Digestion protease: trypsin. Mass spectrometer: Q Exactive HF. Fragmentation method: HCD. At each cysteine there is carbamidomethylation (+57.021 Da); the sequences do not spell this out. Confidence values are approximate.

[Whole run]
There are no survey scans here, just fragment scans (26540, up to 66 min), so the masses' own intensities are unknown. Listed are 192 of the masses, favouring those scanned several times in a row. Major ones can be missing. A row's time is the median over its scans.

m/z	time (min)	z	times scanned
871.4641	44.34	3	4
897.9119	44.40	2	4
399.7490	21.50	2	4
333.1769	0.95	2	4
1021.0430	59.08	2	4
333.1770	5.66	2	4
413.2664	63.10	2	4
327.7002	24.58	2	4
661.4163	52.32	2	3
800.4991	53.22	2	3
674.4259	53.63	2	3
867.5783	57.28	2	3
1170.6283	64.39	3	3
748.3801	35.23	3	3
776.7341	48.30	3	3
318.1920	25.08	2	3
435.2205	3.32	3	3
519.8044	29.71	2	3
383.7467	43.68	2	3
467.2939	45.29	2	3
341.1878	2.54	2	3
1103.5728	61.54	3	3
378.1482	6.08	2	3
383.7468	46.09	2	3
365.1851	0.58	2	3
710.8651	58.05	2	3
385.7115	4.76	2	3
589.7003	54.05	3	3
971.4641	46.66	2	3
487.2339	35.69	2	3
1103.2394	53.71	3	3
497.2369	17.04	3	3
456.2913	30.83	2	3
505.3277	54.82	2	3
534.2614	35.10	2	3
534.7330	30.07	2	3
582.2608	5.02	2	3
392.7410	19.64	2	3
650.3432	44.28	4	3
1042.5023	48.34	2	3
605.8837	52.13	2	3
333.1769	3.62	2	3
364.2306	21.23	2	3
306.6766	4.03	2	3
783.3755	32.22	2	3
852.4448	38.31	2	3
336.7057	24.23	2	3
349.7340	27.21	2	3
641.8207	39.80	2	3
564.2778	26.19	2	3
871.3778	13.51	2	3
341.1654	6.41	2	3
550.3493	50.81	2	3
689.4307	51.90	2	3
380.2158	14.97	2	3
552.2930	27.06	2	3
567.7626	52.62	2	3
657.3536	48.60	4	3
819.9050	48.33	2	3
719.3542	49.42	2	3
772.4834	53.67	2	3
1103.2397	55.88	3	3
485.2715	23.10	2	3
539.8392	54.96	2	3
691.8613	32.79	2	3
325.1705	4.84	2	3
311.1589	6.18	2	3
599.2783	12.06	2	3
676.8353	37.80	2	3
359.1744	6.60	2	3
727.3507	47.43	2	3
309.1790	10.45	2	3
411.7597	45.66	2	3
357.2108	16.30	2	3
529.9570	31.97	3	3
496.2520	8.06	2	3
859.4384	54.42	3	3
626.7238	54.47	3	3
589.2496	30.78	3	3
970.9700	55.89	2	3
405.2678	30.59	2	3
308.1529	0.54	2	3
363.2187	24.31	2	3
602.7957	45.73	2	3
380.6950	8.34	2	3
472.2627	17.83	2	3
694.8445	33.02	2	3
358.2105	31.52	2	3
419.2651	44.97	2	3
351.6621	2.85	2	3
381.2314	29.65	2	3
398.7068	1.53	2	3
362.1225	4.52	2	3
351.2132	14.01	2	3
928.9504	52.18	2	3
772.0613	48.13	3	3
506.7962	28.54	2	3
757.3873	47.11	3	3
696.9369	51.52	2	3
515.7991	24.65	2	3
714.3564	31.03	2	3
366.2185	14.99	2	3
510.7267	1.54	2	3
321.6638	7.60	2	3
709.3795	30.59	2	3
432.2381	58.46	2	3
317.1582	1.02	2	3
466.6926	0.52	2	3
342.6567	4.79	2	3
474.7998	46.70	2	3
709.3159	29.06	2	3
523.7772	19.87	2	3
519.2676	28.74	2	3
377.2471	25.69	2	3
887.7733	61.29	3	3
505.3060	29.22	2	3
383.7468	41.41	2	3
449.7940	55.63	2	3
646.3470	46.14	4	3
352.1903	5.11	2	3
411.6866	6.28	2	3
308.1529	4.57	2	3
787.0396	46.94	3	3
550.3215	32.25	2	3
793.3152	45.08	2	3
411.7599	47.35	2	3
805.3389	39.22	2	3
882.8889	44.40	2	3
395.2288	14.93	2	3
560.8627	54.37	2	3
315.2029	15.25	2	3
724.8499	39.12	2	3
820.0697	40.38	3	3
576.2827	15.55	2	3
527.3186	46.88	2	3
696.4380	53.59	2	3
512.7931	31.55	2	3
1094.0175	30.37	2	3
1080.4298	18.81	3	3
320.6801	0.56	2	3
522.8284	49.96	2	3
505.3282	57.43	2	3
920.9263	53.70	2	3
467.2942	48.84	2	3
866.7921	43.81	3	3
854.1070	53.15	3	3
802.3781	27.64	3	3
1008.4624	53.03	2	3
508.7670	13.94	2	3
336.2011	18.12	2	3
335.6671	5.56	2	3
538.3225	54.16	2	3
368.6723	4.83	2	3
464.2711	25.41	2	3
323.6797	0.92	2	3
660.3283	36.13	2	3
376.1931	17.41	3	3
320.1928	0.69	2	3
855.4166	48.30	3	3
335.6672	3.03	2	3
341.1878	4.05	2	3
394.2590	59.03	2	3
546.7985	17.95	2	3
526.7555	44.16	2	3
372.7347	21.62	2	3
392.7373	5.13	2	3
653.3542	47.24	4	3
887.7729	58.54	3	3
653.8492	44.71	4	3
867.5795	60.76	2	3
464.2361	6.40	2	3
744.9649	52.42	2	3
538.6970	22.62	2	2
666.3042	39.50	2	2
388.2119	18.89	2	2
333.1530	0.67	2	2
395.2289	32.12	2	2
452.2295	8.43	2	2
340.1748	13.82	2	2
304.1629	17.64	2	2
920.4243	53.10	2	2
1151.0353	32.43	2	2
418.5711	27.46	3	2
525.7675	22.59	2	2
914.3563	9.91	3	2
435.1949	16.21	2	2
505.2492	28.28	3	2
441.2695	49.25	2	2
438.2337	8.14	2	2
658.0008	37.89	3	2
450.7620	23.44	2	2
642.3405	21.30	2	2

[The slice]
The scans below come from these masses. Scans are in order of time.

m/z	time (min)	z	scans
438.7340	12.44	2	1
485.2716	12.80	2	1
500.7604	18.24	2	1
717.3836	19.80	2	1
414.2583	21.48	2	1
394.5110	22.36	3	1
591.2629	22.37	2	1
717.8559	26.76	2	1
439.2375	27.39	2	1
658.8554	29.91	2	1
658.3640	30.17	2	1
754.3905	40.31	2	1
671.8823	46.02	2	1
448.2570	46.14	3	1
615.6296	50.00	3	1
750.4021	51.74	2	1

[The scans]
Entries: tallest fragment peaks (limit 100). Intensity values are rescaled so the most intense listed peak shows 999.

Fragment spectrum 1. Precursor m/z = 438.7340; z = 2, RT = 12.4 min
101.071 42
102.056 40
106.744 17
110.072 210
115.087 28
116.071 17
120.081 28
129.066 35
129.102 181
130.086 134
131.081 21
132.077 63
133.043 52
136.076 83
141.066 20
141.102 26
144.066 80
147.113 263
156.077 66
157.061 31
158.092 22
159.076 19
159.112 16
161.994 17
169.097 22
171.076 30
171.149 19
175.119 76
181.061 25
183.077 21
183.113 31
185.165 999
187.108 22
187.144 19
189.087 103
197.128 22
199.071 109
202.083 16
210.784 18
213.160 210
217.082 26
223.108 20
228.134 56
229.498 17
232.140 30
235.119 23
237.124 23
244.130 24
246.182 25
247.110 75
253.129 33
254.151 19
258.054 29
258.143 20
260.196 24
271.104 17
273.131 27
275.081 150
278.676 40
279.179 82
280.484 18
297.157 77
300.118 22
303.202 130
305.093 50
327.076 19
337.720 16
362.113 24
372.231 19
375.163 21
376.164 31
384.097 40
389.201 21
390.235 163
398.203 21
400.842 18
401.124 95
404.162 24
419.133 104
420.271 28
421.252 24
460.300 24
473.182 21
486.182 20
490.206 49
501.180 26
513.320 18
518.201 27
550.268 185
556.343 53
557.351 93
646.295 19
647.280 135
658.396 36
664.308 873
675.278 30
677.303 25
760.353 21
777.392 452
Peptide call: VLNCSGVK, 0.99
Explained peaks: 129.102 y1-H2O | 130.086 y1-NH3 | 133.043 immonium C(cam) | 147.113 y1 | 185.165 a2 | 187.108 y4-NH3 2+ | 213.160 b2 | 228.134 int LN | 244.130 int SGV | 246.182 y2 | 275.081 int NC | 303.202 y3 | 305.093 int CSG | 362.113 int NCS | 389.201 y7 2+ | 390.235 y4 | 404.162 int CSGV | 419.133 int NCSG | 550.268 y5 | 646.295 y6-H2O | 647.280 y6-NH3 | 664.308 y6 | 777.392 y7

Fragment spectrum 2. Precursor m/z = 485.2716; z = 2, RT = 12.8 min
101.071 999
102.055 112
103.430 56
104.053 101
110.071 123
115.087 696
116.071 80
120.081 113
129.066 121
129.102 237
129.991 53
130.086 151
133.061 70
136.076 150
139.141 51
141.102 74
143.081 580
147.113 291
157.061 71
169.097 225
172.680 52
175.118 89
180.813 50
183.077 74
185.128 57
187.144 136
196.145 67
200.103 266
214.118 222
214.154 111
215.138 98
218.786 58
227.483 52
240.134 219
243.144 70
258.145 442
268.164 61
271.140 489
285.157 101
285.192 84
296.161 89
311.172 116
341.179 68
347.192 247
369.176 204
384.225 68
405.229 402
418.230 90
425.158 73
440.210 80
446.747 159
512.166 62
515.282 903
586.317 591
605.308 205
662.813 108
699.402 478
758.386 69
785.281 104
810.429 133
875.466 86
Peptide call: AAQLAPAAEK, 0.99
Explained peaks: 101.071 immonium Q | 102.055 immonium E | 115.087 a2 | 129.102 y1-H2O | 130.086 y1-NH3 | 141.102 int AP-CO | 143.081 b2 | 147.113 y1 | 169.097 int AP | 185.128 int LA | 200.103 int AQ | 240.134 int APA | 243.144 a3 | 258.145 y5 2+ | 271.140 b3 | 311.172 int APAA | 347.192 y3 | 369.176 int PAAE | 384.225 b4 | 405.229 y8-H2O 2+ | 418.230 y4 | 515.282 y5 | 586.317 y6 | 699.402 y7 | 810.429 y8-NH3

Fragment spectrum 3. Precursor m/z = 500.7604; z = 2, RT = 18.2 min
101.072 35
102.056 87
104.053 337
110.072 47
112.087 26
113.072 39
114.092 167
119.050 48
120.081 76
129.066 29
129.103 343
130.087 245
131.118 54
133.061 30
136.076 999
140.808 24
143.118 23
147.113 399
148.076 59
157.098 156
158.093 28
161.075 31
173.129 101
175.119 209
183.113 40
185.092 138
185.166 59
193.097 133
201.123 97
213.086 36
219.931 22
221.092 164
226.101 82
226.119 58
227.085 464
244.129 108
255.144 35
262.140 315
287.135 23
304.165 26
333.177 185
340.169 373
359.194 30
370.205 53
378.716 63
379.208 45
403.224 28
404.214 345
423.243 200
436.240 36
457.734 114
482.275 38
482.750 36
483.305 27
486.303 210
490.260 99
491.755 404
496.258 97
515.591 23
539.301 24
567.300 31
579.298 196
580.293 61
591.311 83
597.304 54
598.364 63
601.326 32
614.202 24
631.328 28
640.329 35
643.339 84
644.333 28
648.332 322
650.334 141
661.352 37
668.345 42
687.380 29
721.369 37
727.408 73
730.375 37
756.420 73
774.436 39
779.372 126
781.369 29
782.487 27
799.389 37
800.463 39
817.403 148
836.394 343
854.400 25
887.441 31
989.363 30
Peptide call: no reliable match

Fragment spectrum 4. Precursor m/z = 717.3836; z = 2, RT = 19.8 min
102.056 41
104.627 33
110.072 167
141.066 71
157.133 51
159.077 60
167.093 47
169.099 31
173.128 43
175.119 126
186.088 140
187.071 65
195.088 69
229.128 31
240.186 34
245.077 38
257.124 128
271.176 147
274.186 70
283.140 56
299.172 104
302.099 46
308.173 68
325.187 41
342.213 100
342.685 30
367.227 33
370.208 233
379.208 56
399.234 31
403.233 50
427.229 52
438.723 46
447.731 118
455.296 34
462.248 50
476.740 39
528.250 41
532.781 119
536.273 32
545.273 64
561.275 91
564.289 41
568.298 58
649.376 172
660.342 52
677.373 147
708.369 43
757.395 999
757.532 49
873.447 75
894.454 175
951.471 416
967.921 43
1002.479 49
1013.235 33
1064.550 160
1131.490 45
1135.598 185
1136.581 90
Peptide call: GGAIALGHPVGASGNR, 0.99
Explained peaks: 110.072 immonium H | 141.066 int AS-H2O | 159.077 int AS | 167.093 int GH-CO | 175.119 y1 | 186.088 b3 | 195.088 int GH | 271.176 a4 | 299.172 b4 | 308.173 int LGH | 325.187 int PVGA | 342.213 a5 | 370.208 b5 | 379.208 int ALGH | 438.723 y9-H2O 2+ | 447.731 y9 2+ | 532.781 y11 2+ | 561.275 y6 | 568.298 y12 2+ | 649.376 a8 | 660.342 y7 | 677.373 b8 | 757.395 y8 | 894.454 y9 | 951.471 y10 | 1064.550 y11 | 1135.598 y12

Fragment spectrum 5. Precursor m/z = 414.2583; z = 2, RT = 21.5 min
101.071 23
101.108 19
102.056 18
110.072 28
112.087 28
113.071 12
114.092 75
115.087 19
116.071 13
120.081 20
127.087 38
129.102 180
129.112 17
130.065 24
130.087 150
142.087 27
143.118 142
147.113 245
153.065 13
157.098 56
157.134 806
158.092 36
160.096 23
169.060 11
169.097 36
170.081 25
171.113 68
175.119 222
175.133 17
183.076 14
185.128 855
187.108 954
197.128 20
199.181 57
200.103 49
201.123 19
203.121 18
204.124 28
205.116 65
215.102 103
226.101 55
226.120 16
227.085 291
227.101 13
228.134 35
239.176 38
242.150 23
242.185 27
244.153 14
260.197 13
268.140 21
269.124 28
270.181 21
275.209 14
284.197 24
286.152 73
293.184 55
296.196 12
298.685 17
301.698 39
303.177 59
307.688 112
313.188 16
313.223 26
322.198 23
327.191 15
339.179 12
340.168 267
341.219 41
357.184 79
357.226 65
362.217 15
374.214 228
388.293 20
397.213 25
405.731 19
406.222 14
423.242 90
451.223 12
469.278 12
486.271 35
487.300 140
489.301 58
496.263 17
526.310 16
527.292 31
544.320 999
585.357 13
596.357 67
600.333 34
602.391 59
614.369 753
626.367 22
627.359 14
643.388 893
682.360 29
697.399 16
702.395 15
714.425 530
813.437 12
Peptide call: IAVGIAQR, 0.99
Explained peaks: 101.071 immonium Q | 112.087 immonium R-NH3 | 129.102 int VG-CO | 129.112 immonium R | 143.118 int AV-CO | 157.098 int VG | 157.134 a2 | 158.092 y1-NH3 | 171.113 int AV | 175.119 y1 | 185.128 b2 | 200.103 int AQ | 228.134 int AVG | 242.150 int GIA | 244.153 y4 2+ | 270.181 int VGI | 284.197 b3 | 286.152 y2-NH3 | 303.177 y2 | 313.188 int IAQ | 313.223 a4 | 322.198 y6 2+ | 341.219 b4 | 357.184 y3-NH3 | 374.214 y3 | 487.300 y4 | 527.292 y5-NH3 | 544.320 y5 | 626.367 y6-NH3 | 643.388 y6 | 697.399 y7-NH3 | 714.425 y7

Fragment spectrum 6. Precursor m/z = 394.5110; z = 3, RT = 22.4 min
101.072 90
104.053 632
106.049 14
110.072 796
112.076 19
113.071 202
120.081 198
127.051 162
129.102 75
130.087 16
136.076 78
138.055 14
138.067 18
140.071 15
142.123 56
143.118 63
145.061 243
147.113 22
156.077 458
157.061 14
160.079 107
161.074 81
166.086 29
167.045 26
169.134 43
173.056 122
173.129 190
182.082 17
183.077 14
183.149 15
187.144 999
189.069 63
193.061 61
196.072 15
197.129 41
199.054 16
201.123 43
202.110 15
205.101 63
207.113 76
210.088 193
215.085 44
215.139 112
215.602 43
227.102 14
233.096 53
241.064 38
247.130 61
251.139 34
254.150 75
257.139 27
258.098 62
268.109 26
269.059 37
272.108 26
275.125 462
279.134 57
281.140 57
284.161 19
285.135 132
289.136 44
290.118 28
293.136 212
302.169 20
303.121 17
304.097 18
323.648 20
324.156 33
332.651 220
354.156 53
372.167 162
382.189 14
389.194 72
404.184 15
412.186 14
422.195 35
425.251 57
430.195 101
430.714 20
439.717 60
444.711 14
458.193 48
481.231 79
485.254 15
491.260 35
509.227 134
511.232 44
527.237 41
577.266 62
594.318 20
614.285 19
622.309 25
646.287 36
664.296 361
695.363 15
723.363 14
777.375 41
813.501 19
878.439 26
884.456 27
Peptide call: DGMTISFHHH, 0.99
Explained peaks: 104.053 immonium M | 110.072 immonium H | 120.081 immonium F | 138.067 y1-H2O | 145.061 a2 | 156.077 y1 | 161.074 int GM-CO | 173.056 b2 | 173.129 int IS-CO | 187.144 int TI-CO | 189.069 int GM | 197.129 int TI-H2O | 201.123 int IS | 205.101 int MT-CO | 215.085 int MT-H2O | 215.139 int TI | 215.602 y3 2+ | 233.096 int MT | 257.139 int FH-CO | 272.108 int GMT-H2O | 275.125 y2-H2O | 284.161 int TIS-H2O | 285.135 int FH | 289.136 y4 2+ | 290.118 int GMT | 293.136 y2 | 302.169 int TIS | 304.097 b3 | 323.648 y5-H2O 2+ | 332.651 y5 2+ | 354.156 int SFH-H2O | 372.167 int SFH | 389.194 y6 2+ | 412.186 y3-H2O | 422.195 int FHH | 430.195 y3 | 430.714 y7-H2O 2+ | 439.717 y7 2+ | 485.254 int ISFH | 509.227 int SFHH | 577.266 y4 | 646.287 y5-H2O | 664.296 y5 | 777.375 y6

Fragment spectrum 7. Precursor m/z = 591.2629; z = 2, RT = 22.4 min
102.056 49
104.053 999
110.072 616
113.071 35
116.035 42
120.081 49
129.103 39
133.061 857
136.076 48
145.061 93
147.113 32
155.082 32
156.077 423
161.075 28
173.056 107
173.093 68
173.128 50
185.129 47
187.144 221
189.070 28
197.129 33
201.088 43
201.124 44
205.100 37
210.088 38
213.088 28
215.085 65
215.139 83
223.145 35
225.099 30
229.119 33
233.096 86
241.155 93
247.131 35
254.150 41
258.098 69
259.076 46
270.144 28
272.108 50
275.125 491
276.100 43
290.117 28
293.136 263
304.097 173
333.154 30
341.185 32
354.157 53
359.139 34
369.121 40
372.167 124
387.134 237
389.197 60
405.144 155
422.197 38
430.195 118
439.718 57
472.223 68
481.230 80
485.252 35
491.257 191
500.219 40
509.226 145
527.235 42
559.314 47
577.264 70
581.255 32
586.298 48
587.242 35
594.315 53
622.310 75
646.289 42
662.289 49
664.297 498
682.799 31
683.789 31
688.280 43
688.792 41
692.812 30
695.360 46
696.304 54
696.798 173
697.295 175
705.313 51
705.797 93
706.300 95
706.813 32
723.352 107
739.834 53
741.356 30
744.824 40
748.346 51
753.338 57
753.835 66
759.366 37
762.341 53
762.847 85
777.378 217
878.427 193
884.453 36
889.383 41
Same neutral mass as scan 6, at another charge and at about the same time. Shared peaks include scan 6's y1, y2, y3, y4, y5, y6, y6 2+ and y7 2+.
Peptide call: DGMTISFHHH, 0.99
Explained peaks: 104.053 immonium M | 110.072 immonium H | 120.081 immonium F | 145.061 a2 | 156.077 y1 | 161.075 int GM-CO | 173.056 b2 | 173.128 int IS-CO | 187.144 int TI-CO | 189.070 int GM | 197.129 int TI-H2O | 201.124 int IS | 205.100 int MT-CO | 215.085 int MT-H2O | 215.139 int TI | 233.096 int MT | 272.108 int GMT-H2O | 275.125 y2-H2O | 276.100 a3 | 290.117 int GMT | 293.136 y2 | 304.097 b3 | 354.157 int SFH-H2O | 372.167 int SFH | 387.134 b4-H2O | 389.197 y6 2+ | 405.144 b4 | 422.197 int FHH | 430.195 y3 | 439.718 y7 2+ | 485.252 int ISFH | 500.219 b5-H2O | 509.226 int SFHH | 577.264 y4 | 646.289 y5-H2O | 664.297 y5 | 759.366 y6-H2O | 777.378 y6 | 878.427 y7 | 889.383 b8

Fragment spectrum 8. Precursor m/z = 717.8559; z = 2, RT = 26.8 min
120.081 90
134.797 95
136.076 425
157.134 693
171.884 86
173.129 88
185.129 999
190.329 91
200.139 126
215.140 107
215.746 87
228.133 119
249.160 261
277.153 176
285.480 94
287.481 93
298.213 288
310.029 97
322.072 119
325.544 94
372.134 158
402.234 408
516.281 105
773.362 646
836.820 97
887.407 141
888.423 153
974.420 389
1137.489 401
Peptide call: AILYSNPCNPTGK, 0.99
Explained peaks: 136.076 immonium Y | 157.134 a2 | 185.129 b2 | 249.160 int LY-CO | 277.153 int LY | 298.213 b3 | 372.134 int NPC | 402.234 y4 | 516.281 y5 | 773.362 y7 | 887.407 y8 | 974.420 y9 | 1137.489 y10

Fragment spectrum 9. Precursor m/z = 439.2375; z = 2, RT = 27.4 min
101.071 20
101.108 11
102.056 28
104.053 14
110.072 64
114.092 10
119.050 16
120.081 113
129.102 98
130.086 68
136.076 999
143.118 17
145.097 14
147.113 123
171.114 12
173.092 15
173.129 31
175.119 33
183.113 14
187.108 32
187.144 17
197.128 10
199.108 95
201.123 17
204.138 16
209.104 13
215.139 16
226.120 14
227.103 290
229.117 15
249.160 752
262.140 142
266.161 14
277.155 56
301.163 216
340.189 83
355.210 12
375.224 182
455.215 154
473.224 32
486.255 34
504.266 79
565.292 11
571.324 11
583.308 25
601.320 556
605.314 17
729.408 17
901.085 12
Peptide call: YIPELDK, 0.99
Explained peaks: 101.108 immonium K | 102.056 immonium E | 129.102 y1-H2O | 130.086 y1-NH3 | 136.076 immonium Y | 147.113 y1 | 199.108 int PE-CO | 201.123 int LD-CO | 227.103 int PE | 229.117 int LD | 249.160 a2 | 262.140 y2 | 277.155 b2 | 301.163 y5 2+ | 340.189 int IPE | 375.224 y3 | 455.215 int PELD | 486.255 y4-H2O | 504.266 y4 | 583.308 y5-H2O | 601.320 y5

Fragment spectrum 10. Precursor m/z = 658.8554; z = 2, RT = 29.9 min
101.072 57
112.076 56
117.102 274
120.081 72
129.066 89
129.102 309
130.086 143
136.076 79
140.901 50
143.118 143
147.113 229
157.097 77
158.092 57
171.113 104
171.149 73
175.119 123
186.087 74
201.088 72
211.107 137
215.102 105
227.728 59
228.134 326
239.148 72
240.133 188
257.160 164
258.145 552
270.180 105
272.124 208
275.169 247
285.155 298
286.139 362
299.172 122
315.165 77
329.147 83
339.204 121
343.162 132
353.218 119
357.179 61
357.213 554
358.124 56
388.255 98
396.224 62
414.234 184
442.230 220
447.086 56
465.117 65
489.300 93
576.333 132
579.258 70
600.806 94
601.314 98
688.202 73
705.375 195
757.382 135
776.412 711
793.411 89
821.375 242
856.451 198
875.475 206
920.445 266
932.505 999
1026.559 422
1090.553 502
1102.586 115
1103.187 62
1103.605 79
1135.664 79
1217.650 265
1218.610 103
Peptide call: VN(deam)GIGVAESTIQK, 0.99
Explained peaks: 101.072 immonium Q | 129.102 y1-H2O | 130.086 y1-NH3 | 147.113 y1 | 215.102 b2 | 228.134 int GIG | 257.160 y2-H2O | 258.145 y2-NH3 | 270.180 int IGV | 272.124 b3 | 275.169 y2 | 286.139 int N(deam)GI | 343.162 int N(deam)GIG | 357.179 int GVAE | 388.255 y3 | 414.234 a5 | 442.230 b5 | 489.300 y4 | 576.333 y5 | 600.806 y12-NH3 2+ | 601.314 y12-NH3 2+ isotope | 705.375 y6 | 776.412 y7 | 875.475 y8 | 932.505 y9 | 1217.650 y12

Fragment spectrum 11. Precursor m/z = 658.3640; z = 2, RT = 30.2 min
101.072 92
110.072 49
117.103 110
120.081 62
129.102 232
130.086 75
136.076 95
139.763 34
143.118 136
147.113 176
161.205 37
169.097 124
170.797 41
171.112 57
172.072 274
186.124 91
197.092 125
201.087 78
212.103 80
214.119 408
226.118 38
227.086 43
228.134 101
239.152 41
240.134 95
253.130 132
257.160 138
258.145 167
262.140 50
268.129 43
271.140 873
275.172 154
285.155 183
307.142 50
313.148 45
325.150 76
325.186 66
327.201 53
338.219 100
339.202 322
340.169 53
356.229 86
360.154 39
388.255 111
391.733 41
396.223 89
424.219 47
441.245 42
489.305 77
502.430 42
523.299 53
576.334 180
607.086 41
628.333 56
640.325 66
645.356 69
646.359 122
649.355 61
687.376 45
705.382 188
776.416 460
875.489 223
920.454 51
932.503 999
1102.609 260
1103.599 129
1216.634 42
Relative to scan 10, the neutral mass is about 0.98 Da lighter. Shared peaks include that scan's y2, y3, y4, y5, y6, y7, y8 and y9. Moved by the same mass: scan 10's b2 to 214.119, b3 to 271.140, b5 to 441.245.
Peptide call: VNGIGVAESTIQK, 0.99
Explained peaks: 101.072 immonium Q | 129.102 y1-H2O | 130.086 y1-NH3 | 143.118 int GI-CO | 147.113 y1 | 171.112 int GI | 172.072 int NG | 186.124 a2 | 197.092 b2-NH3 | 201.087 int AE | 214.119 b2 | 228.134 int GIG | 253.130 b3-H2O | 257.160 y2-H2O | 258.145 y2-NH3 | 271.140 b3 | 275.172 y2 | 285.155 int NGI | 327.201 int GIGV | 388.255 y3 | 424.219 b5-NH3 | 441.245 b5 | 489.305 y4 | 523.299 y10 2+ | 576.334 y5 | 649.355 prec-H2O 2+ | 687.376 y6-H2O | 705.382 y6 | 776.416 y7 | 875.489 y8 | 932.503 y9 | 1102.609 y11

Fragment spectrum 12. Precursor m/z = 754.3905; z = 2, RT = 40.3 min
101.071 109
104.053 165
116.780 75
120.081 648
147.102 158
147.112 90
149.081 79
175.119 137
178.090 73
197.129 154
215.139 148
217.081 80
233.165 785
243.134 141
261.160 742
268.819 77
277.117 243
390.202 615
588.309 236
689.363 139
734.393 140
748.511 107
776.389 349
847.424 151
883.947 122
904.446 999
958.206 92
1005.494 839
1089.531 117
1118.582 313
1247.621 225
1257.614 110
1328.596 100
Peptide call: IFELTGASTGLNER, 0.99
Explained peaks: 120.081 immonium F | 175.119 y1 | 197.129 int LT-H2O | 215.139 int LT | 233.165 a2 | 243.134 int EL | 261.160 b2 | 277.117 int FE | 390.202 b3 | 588.309 y5 | 689.363 y6 | 776.389 y7 | 847.424 y8 | 904.446 y9 | 1005.494 y10 | 1118.582 y11 | 1247.621 y12

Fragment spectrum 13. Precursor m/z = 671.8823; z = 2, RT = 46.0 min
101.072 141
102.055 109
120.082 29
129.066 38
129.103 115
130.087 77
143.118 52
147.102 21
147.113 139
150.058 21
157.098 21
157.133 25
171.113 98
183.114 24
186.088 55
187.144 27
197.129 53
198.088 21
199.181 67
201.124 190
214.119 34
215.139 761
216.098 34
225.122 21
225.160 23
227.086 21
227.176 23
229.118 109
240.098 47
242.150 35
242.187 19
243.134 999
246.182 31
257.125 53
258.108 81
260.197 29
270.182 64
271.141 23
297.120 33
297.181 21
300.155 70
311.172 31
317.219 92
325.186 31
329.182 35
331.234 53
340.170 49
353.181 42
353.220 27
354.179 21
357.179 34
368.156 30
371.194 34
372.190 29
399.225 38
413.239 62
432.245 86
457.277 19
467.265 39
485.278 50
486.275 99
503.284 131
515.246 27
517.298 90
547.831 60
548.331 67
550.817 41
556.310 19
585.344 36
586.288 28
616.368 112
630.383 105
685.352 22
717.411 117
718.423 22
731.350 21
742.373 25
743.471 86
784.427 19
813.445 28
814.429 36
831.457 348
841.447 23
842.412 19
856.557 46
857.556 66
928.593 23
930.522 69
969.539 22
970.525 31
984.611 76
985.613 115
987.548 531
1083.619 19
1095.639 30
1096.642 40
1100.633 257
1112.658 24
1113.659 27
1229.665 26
Peptide call: LEIGVNTLADAVK, 0.99
Explained peaks: 102.055 immonium E | 129.103 y1-H2O | 130.087 y1-NH3 | 143.118 int IG-CO | 147.113 y1 | 157.098 int GV | 171.113 int IG | 198.088 int NT-H2O | 214.119 int VN | 215.139 a2 | 216.098 int NT | 225.122 b2-H2O | 243.134 b2 | 246.182 y2 | 258.108 int ADA | 270.182 int IGV | 271.141 int GVN | 300.155 int EIG | 311.172 int NTL-H2O | 317.219 y3 | 329.182 int NTL | 357.179 int ADAV | 371.194 int LADA | 372.190 int GVNT | 399.225 int EIGV | 413.239 b4 | 432.245 y4 | 485.278 y5-H2O | 503.284 y5 | 550.817 y11 2+ | 616.368 y6 | 717.411 y7 | 813.445 y8-H2O | 814.429 y8-NH3 | 831.457 y8 | 930.522 y9 | 969.539 y10-H2O | 970.525 y10-NH3 | 987.548 y10 | 1100.633 y11 | 1229.665 y12

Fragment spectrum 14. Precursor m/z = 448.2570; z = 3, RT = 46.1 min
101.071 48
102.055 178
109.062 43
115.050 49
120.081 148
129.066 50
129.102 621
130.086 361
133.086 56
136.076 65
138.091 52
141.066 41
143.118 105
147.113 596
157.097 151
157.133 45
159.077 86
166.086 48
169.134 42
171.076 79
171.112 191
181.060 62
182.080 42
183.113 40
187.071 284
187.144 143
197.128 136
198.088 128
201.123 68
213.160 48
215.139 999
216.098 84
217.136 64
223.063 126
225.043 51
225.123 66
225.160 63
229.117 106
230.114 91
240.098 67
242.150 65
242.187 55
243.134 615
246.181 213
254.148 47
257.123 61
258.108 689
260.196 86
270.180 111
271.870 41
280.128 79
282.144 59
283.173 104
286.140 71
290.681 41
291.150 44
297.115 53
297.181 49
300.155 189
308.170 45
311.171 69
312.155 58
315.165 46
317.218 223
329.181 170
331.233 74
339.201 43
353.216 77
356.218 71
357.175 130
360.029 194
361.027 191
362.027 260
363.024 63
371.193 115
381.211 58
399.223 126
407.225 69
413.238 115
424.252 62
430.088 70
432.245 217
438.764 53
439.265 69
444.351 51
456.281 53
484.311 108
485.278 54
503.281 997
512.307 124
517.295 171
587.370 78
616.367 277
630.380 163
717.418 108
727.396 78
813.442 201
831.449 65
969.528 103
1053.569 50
The same neutral mass as scan 13, in a different charge state and at about the same time. The peaks in common include scan 13's y1, y2, y3, y4, y5, y6, y7 and y8.
Peptide call: LEIGVNTLADAVK, 0.99
Explained peaks: 102.055 immonium E | 129.102 y1-H2O | 130.086 y1-NH3 | 143.118 int IG-CO | 147.113 y1 | 157.097 int GV | 159.077 int AD-CO | 171.112 int IG | 187.071 int AD | 198.088 int NT-H2O | 215.139 a2 | 216.098 int NT | 225.123 b2-H2O | 243.134 b2 | 246.181 y2 | 258.108 int ADA | 270.180 int IGV | 282.144 int EIG-H2O | 286.140 int DAV | 300.155 int EIG | 311.171 int NTL-H2O | 315.165 int VNT | 317.218 y3 | 329.181 int NTL | 356.218 b3 | 357.175 int ADAV | 371.193 int LADA | 399.223 int EIGV | 407.225 y8-H2O 2+ | 413.238 b4 | 432.245 y4 | 484.311 a5 | 485.278 y5-H2O | 503.281 y5 | 512.307 b5 | 616.367 y6 | 717.418 y7 | 727.396 b7 | 813.442 y8-H2O | 831.449 y8 | 969.528 y10-H2O

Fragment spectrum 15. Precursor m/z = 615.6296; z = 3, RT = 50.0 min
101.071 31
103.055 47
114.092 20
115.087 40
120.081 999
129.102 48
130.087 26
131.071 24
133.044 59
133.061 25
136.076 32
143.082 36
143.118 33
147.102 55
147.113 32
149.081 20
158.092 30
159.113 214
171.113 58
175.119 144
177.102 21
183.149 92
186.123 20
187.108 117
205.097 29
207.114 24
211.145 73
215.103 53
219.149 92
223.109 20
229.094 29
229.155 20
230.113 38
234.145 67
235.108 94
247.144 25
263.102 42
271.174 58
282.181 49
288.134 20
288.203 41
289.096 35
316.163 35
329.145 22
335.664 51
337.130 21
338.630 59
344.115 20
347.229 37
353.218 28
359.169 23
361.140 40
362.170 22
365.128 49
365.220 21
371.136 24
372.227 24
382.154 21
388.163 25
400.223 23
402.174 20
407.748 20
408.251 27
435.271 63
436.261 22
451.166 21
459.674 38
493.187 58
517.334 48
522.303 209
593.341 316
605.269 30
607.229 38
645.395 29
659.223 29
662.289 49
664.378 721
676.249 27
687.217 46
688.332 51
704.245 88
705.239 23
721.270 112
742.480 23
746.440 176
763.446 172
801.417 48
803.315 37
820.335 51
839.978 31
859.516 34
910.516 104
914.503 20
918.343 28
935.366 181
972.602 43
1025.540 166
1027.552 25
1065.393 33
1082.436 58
Peptide call: FGCQNNVDFVAASFIR, 0.99
Explained peaks: 101.071 immonium Q | 115.087 int AA-CO | 120.081 immonium F | 133.044 immonium C(cam) | 143.082 int AA | 143.118 int VA-CO | 158.092 y1-NH3 | 171.113 int VA | 175.119 y1 | 177.102 a2 | 187.108 int VD-CO | 205.097 b2 | 207.114 int SF-CO | 215.103 int VD | 219.149 int FV-CO | 229.094 int NN | 230.113 int AAS | 235.108 int SF | 247.144 int FV | 263.102 int DF | 271.174 y2-NH3 | 288.203 y2 | 289.096 int CQ | 329.145 int NVD | 337.130 a3 | 362.170 int VDF | 365.128 b3 | 435.271 y3 | 493.187 b4 | 522.303 y4 | 593.341 y5 | 607.229 b5 | 664.378 y6 | 704.245 b6-NH3 | 721.270 b6 | 763.446 y7 | 803.315 b7-NH3 | 820.335 b7 | 910.516 y8 | 918.343 b8-NH3 | 935.366 b8 | 1025.540 y9 | 1082.436 b9

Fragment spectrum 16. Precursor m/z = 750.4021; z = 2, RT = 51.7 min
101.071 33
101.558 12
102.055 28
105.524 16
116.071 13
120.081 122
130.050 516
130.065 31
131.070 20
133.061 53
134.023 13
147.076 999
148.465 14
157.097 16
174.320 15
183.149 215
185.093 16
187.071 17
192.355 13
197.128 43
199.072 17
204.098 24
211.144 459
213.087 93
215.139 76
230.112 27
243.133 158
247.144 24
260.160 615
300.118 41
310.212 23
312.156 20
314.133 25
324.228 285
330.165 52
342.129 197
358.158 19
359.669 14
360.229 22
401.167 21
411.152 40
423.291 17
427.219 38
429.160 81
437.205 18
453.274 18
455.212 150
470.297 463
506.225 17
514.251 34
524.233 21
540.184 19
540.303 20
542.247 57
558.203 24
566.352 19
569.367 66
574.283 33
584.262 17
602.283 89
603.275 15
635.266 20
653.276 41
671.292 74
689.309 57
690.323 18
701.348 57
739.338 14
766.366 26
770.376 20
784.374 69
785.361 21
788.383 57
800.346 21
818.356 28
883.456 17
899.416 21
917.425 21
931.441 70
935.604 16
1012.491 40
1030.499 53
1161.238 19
Peptide call: LESPDEIFVPLLQ, 0.99
Explained peaks: 101.071 immonium Q | 102.055 immonium E | 120.081 immonium F | 130.050 y1-NH3 | 147.076 y1 | 157.097 int SP-CO | 183.149 int PL-CO | 185.093 int SP | 197.128 int VP | 211.144 int PL | 213.087 int PD | 215.139 a2 | 243.133 b2 | 247.144 int FV | 260.160 y2 | 300.118 int SPD | 310.212 int VPL | 312.156 b3-H2O | 314.133 int ESP | 324.228 int PLL | 330.165 b3 | 342.129 int PDE | 358.158 int DEI | 360.229 int IFV | 427.219 b4 | 429.160 int ESPD | 453.274 y4-NH3 | 455.212 int PDEI | 470.297 y4 | 514.251 a5 | 524.233 b5-H2O | 542.247 b5 | 569.367 y5 | 602.283 int PDEIF | 653.276 b6-H2O | 671.292 b6 | 701.348 int PDEIFV | 766.366 b7-H2O | 784.374 b7 | 931.441 b8 | 1012.491 b9-H2O | 1030.499 b9

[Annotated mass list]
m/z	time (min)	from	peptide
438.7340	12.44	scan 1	VLNCSGVK
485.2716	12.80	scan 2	AAQLAPAAEK
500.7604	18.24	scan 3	not assigned
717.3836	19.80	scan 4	GGAIALGHPVGASGNR
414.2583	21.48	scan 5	IAVGIAQR
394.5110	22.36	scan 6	DGMTISFHHH
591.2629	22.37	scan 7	DGMTISFHHH
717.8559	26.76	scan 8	AILYSNPCNPTGK
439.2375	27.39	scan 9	YIPELDK
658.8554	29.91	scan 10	VN(deam)GIGVAESTIQK
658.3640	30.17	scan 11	VNGIGVAESTIQK
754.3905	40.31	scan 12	IFELTGASTGLNER
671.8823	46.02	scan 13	LEIGVNTLADAVK
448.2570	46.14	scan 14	LEIGVNTLADAVK
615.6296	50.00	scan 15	FGCQNNVDFVAASFIR
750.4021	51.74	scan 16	LESPDEIFVPLLQ